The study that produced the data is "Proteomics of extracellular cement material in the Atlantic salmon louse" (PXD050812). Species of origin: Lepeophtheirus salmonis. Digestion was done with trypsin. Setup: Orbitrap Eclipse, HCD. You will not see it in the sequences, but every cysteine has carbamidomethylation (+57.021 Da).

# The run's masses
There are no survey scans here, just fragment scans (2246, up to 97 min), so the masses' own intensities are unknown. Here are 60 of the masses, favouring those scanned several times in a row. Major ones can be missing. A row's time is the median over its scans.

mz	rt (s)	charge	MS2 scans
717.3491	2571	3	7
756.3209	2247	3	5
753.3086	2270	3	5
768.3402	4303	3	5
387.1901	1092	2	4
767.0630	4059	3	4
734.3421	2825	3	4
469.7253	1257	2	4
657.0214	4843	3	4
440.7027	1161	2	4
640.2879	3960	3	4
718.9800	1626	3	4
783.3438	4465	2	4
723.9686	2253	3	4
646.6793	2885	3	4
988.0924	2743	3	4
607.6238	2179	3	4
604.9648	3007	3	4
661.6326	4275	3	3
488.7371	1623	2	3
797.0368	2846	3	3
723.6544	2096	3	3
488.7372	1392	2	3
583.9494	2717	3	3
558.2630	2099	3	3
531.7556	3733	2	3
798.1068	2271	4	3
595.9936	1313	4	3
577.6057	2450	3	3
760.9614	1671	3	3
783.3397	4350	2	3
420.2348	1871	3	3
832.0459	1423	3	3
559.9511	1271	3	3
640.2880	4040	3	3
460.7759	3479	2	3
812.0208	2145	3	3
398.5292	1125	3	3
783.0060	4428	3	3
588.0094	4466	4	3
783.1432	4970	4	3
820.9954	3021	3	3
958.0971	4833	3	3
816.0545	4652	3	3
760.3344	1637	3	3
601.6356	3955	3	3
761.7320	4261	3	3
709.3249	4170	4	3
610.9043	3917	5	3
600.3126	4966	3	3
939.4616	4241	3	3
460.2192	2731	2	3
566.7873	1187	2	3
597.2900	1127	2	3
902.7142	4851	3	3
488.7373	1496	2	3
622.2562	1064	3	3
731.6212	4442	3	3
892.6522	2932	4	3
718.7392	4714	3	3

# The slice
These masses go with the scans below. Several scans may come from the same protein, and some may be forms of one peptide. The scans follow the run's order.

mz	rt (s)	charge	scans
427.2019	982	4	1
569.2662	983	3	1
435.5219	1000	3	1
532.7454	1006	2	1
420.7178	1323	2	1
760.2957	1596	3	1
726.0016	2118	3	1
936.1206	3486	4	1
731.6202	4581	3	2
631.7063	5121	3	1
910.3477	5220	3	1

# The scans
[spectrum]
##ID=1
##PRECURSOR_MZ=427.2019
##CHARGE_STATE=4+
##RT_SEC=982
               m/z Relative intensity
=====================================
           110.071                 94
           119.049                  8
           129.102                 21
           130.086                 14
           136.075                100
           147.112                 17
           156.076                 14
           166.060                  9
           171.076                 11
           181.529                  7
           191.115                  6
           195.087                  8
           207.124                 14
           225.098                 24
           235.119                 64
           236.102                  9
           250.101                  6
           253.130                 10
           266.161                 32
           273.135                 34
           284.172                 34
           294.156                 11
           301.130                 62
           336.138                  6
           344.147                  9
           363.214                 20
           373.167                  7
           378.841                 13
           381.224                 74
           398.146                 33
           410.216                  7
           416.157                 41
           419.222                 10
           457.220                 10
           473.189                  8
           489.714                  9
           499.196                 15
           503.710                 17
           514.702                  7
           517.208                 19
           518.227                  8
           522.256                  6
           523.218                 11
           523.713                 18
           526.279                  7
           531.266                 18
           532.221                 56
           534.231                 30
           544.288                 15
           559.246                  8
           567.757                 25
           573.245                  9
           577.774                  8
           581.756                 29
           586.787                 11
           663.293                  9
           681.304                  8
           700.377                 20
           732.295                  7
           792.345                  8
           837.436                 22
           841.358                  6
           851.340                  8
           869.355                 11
Marked peaks: 147.112 = y_1 | 284.172 = y_2 | 381.224 = y_3 | 191.115 = y_3++ | 544.288 = y_4 | 700.377 = y_6 | 837.436 = y_7 | 419.222 = y_7++ | 531.266 = y_9++ | 301.130 = b_2 | 416.157 = b_3 | 517.208 = b_4 | 732.295 = b_6 | 869.355 = b_7 | 503.710 = b_8++ | 532.221 = b_9++ | 581.756 = b_10++ | 663.293 = b_11++ | 129.102 = y_1-H2O | 130.086 = y_1-NH3 | 266.161 = y_2-H2O | 363.214 = y_3-H2O | 526.279 = y_4-H2O | 522.256 = y_9-H2O++ | 586.787 = y_10-NH3++ | 398.146 = b_3-H2O | 499.196 = b_4-H2O | 250.101 = b_4-H2O++ | 851.340 = b_7-H2O | 523.218 = b_9-H2O++ | 523.713 = b_9-NH3++ | 573.245 = b_10-NH3++ | 273.135 = a_2 | 841.358 = a_7 | 195.087 = internal-HG | 207.124 = internal-PH-CO | 225.098 = internal-SH | 235.119 = internal-PH | 294.156 = internal-HGV | 457.220 = internal-HGVY | 110.071 = Imm-H | 136.075 = Imm-Y
Putative peptide: HYDTQSHHGVYPHK (confidence 0.99)

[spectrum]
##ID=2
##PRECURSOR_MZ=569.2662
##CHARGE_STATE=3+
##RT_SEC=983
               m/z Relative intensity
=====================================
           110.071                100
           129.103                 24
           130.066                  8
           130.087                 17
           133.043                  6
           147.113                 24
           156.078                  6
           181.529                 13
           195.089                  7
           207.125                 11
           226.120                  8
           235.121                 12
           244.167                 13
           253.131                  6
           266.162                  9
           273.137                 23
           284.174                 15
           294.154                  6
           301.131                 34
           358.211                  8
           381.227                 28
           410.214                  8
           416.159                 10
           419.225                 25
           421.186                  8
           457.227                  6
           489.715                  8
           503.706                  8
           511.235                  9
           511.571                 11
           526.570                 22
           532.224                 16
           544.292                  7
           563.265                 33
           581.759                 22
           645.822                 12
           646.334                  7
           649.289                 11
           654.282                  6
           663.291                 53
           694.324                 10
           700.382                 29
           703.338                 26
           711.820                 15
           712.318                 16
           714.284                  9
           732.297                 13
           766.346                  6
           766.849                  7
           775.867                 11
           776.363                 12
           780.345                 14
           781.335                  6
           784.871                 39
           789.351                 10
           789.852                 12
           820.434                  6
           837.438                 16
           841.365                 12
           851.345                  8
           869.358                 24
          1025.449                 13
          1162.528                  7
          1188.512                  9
The same neutral mass as scan 1, at another charge and at about the same time. Shared peaks include scan 1's b_11++, y_1, y_2, y_3, y_4, y_6, y_7 and y_7++.
Marked peaks: 147.113 = y_1 | 284.174 = y_2 | 381.227 = y_3 | 544.292 = y_4 | 700.382 = y_6 | 837.438 = y_7 | 419.225 = y_7++ | 645.822 = y_11++ | 703.338 = y_12++ | 784.871 = y_13++ | 301.131 = b_2 | 416.159 = b_3 | 732.297 = b_6 | 869.358 = b_7 | 532.224 = b_9++ | 581.759 = b_10++ | 663.291 = b_11++ | 711.820 = b_12++ | 780.345 = b_13++ | 129.103 = y_1-H2O | 130.087 = y_1-NH3 | 266.162 = y_2-H2O | 775.867 = y_13-H2O++ | 776.363 = y_13-NH3++ | 714.284 = b_6-H2O | 851.345 = b_7-H2O | 654.282 = b_11-H2O++ | 273.137 = a_2 | 841.365 = a_7 | 563.265 = precursor-H2O+++ | 195.089 = internal-HG | 207.125 = internal-PH-CO | 235.121 = internal-PH | 110.071 = Imm-H | 712.318 = b_12++ isotope
Putative peptide: HYDTQSHHGVYPHK (confidence 0.99)

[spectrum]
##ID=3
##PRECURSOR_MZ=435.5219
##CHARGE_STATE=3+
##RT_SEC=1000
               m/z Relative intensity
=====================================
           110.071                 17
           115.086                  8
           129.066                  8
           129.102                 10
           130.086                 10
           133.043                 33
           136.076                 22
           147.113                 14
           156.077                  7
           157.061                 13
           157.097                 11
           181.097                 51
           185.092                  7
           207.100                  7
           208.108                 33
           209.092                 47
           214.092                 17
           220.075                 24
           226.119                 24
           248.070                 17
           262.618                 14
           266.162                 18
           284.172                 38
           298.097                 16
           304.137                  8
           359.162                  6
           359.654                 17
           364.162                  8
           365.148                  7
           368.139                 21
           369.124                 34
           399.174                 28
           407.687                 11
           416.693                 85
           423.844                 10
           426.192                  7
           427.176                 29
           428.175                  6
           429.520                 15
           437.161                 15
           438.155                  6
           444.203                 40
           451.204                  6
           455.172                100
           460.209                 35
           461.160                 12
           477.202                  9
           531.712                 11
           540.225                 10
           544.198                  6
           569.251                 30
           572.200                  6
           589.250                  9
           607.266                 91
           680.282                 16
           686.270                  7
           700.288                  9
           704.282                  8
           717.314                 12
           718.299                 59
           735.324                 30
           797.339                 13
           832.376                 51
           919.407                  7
Marked peaks: 147.113 = y_1 | 284.172 = y_2 | 444.203 = y_3 | 607.266 = y_4 | 304.137 = y_4++ | 735.324 = y_5 | 832.376 = y_6 | 416.693 = y_6++ | 919.407 = y_7 | 460.209 = y_7++ | 540.225 = y_8++ | 226.119 = b_2 | 129.102 = y_1-H2O | 130.086 = y_1-NH3 | 266.162 = y_2-H2O | 426.192 = y_3-H2O | 427.176 = y_3-NH3 | 214.092 = y_3-NH3++ | 718.299 = y_5-NH3 | 359.654 = y_5-NH3++ | 451.204 = y_7-H2O++ | 531.712 = y_8-NH3++ | 208.108 = b_2-H2O | 209.092 = b_2-NH3 | 368.139 = b_3-H2O | 369.124 = b_3-NH3 | 455.172 = b_4-H2O | 680.282 = b_6-H2O | 429.520 = precursor-H2O+++ | 157.097 = internal-SP-CO | 185.092 = internal-SP | 220.075 = internal-CS-CO | 248.070 = internal-CS | 298.097 = internal-CH | 461.160 = internal-YCH | 686.270 = internal-PQYCH | 110.071 = Imm-H | 133.043 = Imm-C(cam) | 136.076 = Imm-Y
Putative peptide: QPCSPQYCHK (confidence 0.99)

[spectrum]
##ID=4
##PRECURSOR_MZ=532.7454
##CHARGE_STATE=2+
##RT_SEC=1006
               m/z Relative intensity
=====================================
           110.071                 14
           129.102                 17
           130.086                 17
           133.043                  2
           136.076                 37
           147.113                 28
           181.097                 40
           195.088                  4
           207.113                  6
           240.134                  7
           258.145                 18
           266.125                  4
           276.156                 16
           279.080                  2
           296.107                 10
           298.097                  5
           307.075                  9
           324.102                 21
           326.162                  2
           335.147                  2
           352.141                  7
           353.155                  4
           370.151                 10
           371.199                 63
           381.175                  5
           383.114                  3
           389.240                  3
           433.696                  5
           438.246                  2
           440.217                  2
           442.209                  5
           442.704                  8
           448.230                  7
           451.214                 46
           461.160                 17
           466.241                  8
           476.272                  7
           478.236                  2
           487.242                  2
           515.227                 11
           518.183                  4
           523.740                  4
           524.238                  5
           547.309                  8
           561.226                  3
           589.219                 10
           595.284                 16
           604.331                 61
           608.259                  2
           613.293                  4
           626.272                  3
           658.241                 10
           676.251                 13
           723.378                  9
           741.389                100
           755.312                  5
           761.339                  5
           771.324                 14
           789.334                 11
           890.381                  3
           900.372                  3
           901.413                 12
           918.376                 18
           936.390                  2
Marked peaks: 147.113 = y_1 | 276.156 = y_2 | 389.240 = y_3 | 476.272 = y_4 | 547.309 = y_5 | 604.331 = y_6 | 741.389 = y_7 | 371.199 = y_7++ | 901.413 = y_8 | 451.214 = y_8++ | 324.102 = b_2 | 461.160 = b_3 | 518.183 = b_4 | 589.219 = b_5 | 676.251 = b_6 | 789.334 = b_7 | 918.376 = b_8 | 129.102 = y_1-H2O | 130.086 = y_1-NH3 | 258.145 = y_2-H2O | 723.378 = y_7-H2O | 442.209 = y_8-H2O++ | 442.704 = y_8-NH3++ | 658.241 = b_6-H2O | 771.324 = b_7-H2O | 900.372 = b_8-H2O | 296.107 = a_2 | 561.226 = a_5 | 761.339 = a_7 | 890.381 = a_8 | 523.740 = precursor-H2O++ | 195.088 = internal-HG | 266.125 = internal-HGA | 298.097 = internal-CH | 353.155 = internal-HGAS | 110.071 = Imm-H | 133.043 = Imm-C(cam) | 136.076 = Imm-Y | 524.238 = precursor-H2O++ isotope
Putative peptide: YCHGASIEK (confidence 0.99)

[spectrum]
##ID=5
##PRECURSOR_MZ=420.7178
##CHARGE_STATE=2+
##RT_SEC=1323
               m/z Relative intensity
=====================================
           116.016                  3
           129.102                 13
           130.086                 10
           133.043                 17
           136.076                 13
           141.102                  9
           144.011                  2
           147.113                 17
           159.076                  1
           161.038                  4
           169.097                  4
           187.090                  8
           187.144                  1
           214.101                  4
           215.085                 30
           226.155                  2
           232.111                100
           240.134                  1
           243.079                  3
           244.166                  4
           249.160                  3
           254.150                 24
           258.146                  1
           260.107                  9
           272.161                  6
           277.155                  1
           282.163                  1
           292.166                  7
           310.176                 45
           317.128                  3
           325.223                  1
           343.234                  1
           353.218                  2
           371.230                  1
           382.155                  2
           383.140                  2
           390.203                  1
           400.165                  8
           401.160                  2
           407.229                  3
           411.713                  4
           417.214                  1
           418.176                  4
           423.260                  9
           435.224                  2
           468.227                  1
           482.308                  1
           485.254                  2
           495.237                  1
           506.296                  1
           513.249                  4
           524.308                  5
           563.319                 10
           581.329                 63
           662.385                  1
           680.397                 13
Marked peaks: 147.113 = y_1 | 310.176 = y_2 | 423.260 = y_3 | 524.308 = y_4 | 581.329 = y_5 | 680.397 = y_6 | 260.107 = b_2 | 317.128 = b_3 | 418.176 = b_4 | 129.102 = y_1-H2O | 130.086 = y_1-NH3 | 292.166 = y_2-H2O | 506.296 = y_4-H2O | 563.319 = y_5-H2O | 282.163 = y_5-H2O++ | 662.385 = y_6-H2O | 400.165 = b_4-H2O | 513.249 = b_5-H2O | 133.043 = a_1 | 232.111 = a_2 | 411.713 = precursor-H2O++ | 159.076 = internal-GT | 240.134 = internal-VGT-H2O | 249.160 = internal-IY-CO | 254.150 = internal-GTI-H2O | 258.146 = internal-VGT | 272.161 = internal-GTI | 277.155 = internal-IY | 371.230 = internal-VGTI | 435.224 = internal-GTIY | 136.076 = Imm-Y
Putative peptide: CVGTIYK (confidence 0.99)

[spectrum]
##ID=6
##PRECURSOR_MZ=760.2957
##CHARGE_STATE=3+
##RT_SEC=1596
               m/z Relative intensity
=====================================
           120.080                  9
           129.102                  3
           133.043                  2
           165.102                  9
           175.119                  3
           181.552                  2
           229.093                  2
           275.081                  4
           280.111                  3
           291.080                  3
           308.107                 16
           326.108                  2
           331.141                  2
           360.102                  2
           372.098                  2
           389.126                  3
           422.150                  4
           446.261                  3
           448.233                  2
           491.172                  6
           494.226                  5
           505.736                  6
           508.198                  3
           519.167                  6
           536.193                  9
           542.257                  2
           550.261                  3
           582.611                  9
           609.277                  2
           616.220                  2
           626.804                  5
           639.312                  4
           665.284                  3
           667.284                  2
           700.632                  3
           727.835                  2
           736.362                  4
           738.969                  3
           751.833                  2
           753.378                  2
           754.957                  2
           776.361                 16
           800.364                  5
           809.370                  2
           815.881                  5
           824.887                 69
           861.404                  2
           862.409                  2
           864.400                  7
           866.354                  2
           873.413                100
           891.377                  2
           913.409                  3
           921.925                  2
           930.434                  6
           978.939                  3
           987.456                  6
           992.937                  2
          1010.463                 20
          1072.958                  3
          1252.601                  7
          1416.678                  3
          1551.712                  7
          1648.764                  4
Marked peaks: no assignments
Putative peptide: not identified
Part of the spectrum fits: FCNNPPPSDGGKPCSGYGLEK/3 at m/z 761.01, with 308.107 = b_2 | 422.150 = b_3 | 446.261 = y_4 | 536.193 = b_4 | 753.378 = y_7 | 913.409 = y_8 | 1010.463 = y_9 | 1252.601 = y_12 | 1551.712 = y_15 | 1648.764 = y_16

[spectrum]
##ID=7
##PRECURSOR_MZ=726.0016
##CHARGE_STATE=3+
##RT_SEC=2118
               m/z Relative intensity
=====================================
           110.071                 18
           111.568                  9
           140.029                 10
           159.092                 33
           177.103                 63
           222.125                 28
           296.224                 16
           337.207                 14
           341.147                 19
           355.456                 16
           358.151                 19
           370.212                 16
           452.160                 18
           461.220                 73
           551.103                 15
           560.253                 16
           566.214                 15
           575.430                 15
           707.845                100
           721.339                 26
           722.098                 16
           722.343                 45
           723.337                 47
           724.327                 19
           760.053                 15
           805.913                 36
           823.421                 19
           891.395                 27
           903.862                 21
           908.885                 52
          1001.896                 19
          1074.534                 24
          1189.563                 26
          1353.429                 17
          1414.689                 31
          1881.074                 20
Marked peaks: no assignments
Putative peptide: no peptide assigned

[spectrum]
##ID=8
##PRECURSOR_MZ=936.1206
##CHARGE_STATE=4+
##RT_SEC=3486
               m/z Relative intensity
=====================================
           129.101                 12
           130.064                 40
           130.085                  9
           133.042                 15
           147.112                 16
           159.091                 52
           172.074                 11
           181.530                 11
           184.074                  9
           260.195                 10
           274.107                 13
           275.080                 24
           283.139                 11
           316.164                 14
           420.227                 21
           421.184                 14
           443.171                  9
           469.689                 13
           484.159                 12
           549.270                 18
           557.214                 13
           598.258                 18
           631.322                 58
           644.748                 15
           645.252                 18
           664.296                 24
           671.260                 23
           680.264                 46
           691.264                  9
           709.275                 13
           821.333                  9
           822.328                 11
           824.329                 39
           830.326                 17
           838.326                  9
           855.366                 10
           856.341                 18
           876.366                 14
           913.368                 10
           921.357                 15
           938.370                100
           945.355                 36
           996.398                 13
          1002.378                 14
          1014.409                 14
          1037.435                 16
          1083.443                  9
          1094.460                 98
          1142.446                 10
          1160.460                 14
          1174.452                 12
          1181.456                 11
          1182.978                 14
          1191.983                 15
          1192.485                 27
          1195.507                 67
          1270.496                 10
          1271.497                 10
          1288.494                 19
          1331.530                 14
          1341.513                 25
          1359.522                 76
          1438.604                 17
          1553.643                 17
Marked peaks: 147.112 = y_1 | 260.195 = y_2 | 420.227 = y_3 | 549.270 = y_4 | 664.296 = y_5 | 824.329 = y_6 | 938.370 = y_7 | 469.689 = y_7++ | 1037.435 = y_8 | 1094.460 = y_9 | 1195.507 = y_10 | 598.258 = y_10++ | 1438.604 = y_12 | 1553.643 = y_13 | 1191.983 = y_20++ | 484.159 = b_4 | 709.275 = b_6 | 856.341 = b_7 | 913.368 = b_8 | 1014.409 = b_9 | 1174.452 = b_10 | 1288.494 = b_11 | 644.748 = b_11++ | 1359.522 = b_12 | 680.264 = b_12++ | 821.333 = b_15++ | 129.101 = y_1-H2O | 130.085 = y_1-NH3 | 1182.978 = y_20-H2O++ | 691.264 = b_6-H2O | 838.326 = b_7-H2O | 996.398 = b_9-H2O | 1341.513 = b_12-H2O | 671.260 = b_12-H2O++ | 1331.530 = a_12 | 275.080 = internal-CN | 283.139 = internal-NAP | 443.171 = internal-CNAP | 557.214 = internal-PGQCN | 133.042 = Imm-C(cam) | 159.091 = Imm-W | 645.252 = b_11++ isotope | 1192.485 = y_20++ isotope
Putative peptide: EGCHPQFGTCNAPGQCNCIDGWTGVNCDECIK (confidence 0.99)

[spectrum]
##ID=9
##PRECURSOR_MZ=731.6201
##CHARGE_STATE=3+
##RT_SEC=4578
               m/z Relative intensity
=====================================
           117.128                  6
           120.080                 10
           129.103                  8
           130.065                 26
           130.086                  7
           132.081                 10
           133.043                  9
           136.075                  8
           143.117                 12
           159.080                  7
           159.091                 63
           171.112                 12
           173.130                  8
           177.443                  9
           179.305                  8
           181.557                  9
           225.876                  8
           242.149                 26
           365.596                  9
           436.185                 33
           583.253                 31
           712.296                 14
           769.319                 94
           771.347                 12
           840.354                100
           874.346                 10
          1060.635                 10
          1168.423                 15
Marked peaks: 436.185 = y_3 | 583.253 = y_4 | 712.296 = y_5 | 769.319 = y_6 | 840.354 = y_7 | 171.112 = b_2 | 242.149 = b_3 | 129.103 = y_1-H2O | 130.086 = y_1-NH3 | 143.117 = a_2 | 120.080 = Imm-F | 133.043 = Imm-C(cam) | 159.091 = Imm-W
Putative peptide: GIAFGCDCNDGWAGEFCEK (confidence 0.90)

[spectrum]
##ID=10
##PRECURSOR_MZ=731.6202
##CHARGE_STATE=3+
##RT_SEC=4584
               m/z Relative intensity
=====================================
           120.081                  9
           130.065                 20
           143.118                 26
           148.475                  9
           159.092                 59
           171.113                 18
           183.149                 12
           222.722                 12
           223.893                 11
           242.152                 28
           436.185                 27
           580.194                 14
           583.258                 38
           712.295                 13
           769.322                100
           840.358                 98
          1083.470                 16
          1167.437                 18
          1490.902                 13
The same precursor as scan 9 and at about the same time. Shared peaks include scan 9's b_2, b_3, y_3, y_4, y_5, y_6 and y_7.
Marked peaks: 436.185 = y_3 | 583.258 = y_4 | 712.295 = y_5 | 769.322 = y_6 | 840.358 = y_7 | 1083.470 = y_9 | 171.113 = b_2 | 242.152 = b_3 | 1167.437 = b_11 | 143.118 = a_2 | 120.081 = Imm-F | 159.092 = Imm-W
Putative peptide: GIAFGCDCNDGWAGEFCEK (confidence 0.99)

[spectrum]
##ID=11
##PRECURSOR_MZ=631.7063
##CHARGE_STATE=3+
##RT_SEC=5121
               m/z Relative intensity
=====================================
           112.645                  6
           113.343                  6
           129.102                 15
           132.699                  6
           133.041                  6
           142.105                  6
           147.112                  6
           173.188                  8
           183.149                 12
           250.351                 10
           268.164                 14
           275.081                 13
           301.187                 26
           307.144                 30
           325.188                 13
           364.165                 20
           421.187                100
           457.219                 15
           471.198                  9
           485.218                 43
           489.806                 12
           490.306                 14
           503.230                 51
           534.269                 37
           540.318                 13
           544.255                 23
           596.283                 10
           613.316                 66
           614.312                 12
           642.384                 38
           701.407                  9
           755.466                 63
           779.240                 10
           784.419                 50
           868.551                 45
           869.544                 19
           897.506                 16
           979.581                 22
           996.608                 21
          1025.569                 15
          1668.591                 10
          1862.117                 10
Marked peaks: 147.112 = y_1 | 301.187 = y_3 | 642.384 = y_6 | 755.466 = y_7 | 868.551 = y_8 | 996.608 = y_9 | 784.419 = b_7 | 897.506 = b_8 | 1025.569 = b_9 | 129.102 = y_1-H2O | 979.581 = y_9-NH3 | 489.806 = y_9-H2O++ | 268.164 = internal-LGP | 490.306 = y_9-H2O++ isotope
Putative peptide: ALKNEIDIQILDILGPK (confidence 0.90)

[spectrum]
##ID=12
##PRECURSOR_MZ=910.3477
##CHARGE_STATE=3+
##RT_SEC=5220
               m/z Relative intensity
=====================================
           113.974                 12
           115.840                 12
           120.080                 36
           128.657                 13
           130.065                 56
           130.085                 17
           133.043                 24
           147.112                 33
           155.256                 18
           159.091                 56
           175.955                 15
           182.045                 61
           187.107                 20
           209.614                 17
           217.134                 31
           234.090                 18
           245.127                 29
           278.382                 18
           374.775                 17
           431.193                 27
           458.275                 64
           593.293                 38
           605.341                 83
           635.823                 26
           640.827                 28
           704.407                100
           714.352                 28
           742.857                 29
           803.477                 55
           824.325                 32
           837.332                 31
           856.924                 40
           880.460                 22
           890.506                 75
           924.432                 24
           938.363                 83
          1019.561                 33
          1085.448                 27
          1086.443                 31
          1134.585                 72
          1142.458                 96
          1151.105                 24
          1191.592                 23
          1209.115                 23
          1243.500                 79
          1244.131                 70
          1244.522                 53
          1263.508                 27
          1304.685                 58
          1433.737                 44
Marked peaks: 147.112 = y_1 | 824.325 = y_6 | 938.363 = y_7 | 1085.448 = y_8 | 1142.458 = y_9 | 1243.500 = y_10 | 837.332 = b_7 | 130.085 = y_1-NH3 | 120.080 = Imm-F | 133.043 = Imm-C(cam) | 159.091 = Imm-W | 1086.443 = y_8 isotope
Putative peptide: DM[Oxidation]PFGCICMDGWTGFNCDECIK (confidence 0.65); or DMPFGCICM[Oxidation]DGWTGFNCDECIK (confidence 0.25)
The site of the modification is ambiguous.

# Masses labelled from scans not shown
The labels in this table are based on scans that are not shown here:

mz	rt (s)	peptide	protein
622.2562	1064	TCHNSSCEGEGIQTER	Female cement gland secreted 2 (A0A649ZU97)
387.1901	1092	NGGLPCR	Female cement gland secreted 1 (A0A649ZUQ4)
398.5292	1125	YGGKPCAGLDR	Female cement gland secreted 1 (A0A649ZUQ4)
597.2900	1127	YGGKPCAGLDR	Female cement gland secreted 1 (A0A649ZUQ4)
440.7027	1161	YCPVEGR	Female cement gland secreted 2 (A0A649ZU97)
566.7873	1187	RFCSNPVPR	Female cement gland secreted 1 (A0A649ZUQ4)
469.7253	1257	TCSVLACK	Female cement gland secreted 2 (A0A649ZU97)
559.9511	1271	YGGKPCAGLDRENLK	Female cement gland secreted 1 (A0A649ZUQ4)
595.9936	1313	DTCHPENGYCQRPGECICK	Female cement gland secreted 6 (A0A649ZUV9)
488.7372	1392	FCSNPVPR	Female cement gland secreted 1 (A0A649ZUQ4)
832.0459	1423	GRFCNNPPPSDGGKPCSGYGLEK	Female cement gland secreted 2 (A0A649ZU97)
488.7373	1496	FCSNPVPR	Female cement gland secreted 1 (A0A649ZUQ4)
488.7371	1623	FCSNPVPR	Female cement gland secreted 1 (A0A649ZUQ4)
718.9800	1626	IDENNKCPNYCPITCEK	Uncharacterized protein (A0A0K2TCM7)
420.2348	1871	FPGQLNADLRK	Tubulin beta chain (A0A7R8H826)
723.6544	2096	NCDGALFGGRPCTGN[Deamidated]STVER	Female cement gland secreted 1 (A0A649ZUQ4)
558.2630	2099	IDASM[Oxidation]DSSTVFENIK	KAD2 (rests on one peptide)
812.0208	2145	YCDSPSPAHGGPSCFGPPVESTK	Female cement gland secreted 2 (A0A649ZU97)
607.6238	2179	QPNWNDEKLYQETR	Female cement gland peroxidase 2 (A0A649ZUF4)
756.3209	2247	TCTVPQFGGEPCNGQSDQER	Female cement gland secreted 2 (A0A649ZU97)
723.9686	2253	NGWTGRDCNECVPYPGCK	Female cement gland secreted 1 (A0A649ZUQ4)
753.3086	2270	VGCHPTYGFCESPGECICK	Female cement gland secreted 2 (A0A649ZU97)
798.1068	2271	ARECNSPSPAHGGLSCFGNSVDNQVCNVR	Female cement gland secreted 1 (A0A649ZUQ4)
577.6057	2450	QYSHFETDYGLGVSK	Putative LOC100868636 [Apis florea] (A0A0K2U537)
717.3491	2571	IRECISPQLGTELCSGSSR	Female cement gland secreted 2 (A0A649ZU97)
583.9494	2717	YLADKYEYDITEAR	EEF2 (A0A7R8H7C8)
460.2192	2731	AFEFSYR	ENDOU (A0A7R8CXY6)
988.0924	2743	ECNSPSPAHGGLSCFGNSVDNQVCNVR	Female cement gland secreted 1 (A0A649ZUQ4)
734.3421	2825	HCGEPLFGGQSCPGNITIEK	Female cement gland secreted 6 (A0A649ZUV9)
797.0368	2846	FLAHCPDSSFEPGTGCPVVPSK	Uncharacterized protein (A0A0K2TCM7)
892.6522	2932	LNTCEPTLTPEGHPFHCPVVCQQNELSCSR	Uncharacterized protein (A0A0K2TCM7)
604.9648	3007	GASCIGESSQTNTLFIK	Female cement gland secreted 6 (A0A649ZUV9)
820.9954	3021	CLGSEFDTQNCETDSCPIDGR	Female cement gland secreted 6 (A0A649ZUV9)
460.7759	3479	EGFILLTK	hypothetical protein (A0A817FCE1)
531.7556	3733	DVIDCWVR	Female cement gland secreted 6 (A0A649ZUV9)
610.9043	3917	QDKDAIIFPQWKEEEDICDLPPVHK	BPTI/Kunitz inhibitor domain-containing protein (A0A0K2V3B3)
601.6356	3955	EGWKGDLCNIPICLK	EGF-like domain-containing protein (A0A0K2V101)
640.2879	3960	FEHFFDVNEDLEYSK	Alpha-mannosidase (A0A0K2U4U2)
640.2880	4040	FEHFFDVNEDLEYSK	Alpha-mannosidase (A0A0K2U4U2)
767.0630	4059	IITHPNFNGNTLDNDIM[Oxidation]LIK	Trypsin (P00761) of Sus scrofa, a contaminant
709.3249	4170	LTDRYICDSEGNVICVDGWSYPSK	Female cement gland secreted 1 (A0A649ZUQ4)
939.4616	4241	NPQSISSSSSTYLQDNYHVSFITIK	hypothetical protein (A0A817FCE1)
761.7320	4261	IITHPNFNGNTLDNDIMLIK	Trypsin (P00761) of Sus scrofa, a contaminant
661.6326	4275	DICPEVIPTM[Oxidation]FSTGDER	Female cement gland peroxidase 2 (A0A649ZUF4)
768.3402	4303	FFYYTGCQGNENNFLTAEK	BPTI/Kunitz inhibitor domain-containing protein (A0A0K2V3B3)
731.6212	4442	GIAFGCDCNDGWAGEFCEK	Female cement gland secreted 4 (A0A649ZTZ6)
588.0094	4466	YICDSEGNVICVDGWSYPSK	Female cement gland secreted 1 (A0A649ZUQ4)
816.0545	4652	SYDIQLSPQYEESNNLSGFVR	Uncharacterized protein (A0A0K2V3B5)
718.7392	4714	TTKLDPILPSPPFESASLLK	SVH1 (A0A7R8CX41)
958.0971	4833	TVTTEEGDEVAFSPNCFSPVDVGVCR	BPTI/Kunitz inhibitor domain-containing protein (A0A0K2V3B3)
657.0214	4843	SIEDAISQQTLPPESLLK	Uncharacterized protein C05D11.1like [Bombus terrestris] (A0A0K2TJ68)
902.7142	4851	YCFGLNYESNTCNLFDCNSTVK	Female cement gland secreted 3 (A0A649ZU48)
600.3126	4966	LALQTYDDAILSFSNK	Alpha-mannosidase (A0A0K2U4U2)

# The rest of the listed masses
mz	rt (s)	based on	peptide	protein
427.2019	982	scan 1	HYDTQSHHGVYPHK	Female cement gland secreted 4 (A0A649ZTZ6)
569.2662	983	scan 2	HYDTQSHHGVYPHK	Female cement gland secreted 4 (A0A649ZTZ6)
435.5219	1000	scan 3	QPCSPQYCHK	Female cement gland secreted 4 (A0A649ZTZ6)
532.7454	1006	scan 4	YCHGASIEK	Female cement gland secreted 4 (A0A649ZTZ6)
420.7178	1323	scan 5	CVGTIYK	Female cement gland secreted 4 (A0A649ZTZ6)
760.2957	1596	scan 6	unassigned	-
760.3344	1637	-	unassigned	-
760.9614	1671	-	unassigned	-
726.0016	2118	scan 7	unassigned	-
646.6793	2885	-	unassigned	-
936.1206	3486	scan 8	EGCHPQFGTCNAPGQCNCIDGWTGVNCDECIK	Female cement gland secreted 4 (A0A649ZTZ6)
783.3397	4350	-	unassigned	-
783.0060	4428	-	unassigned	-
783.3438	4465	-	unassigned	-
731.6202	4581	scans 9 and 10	GIAFGCDCNDGWAGEFCEK	Female cement gland secreted 4 (A0A649ZTZ6)
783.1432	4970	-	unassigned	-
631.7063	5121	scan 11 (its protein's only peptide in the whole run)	ALKNEIDIQILDILGPK	glutamine--tRNA ligase (A0A0K2V0T2) (rests on one peptide)
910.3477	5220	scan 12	DM[Oxidation]PFGCICMDGWTGFNCDECIK (site uncertain)	Female cement gland secreted 4 (A0A649ZTZ6)

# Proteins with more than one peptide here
- Scans 1, 2, 3, 4, 5, 8, 9, 10 and 12: 7 peptides of Female cement gland secreted 4 (A0A649ZTZ6). These scans cover residues 368-389, 553-584, 595-613, 671-684, 687-705 and 750-756 of its 765 residues.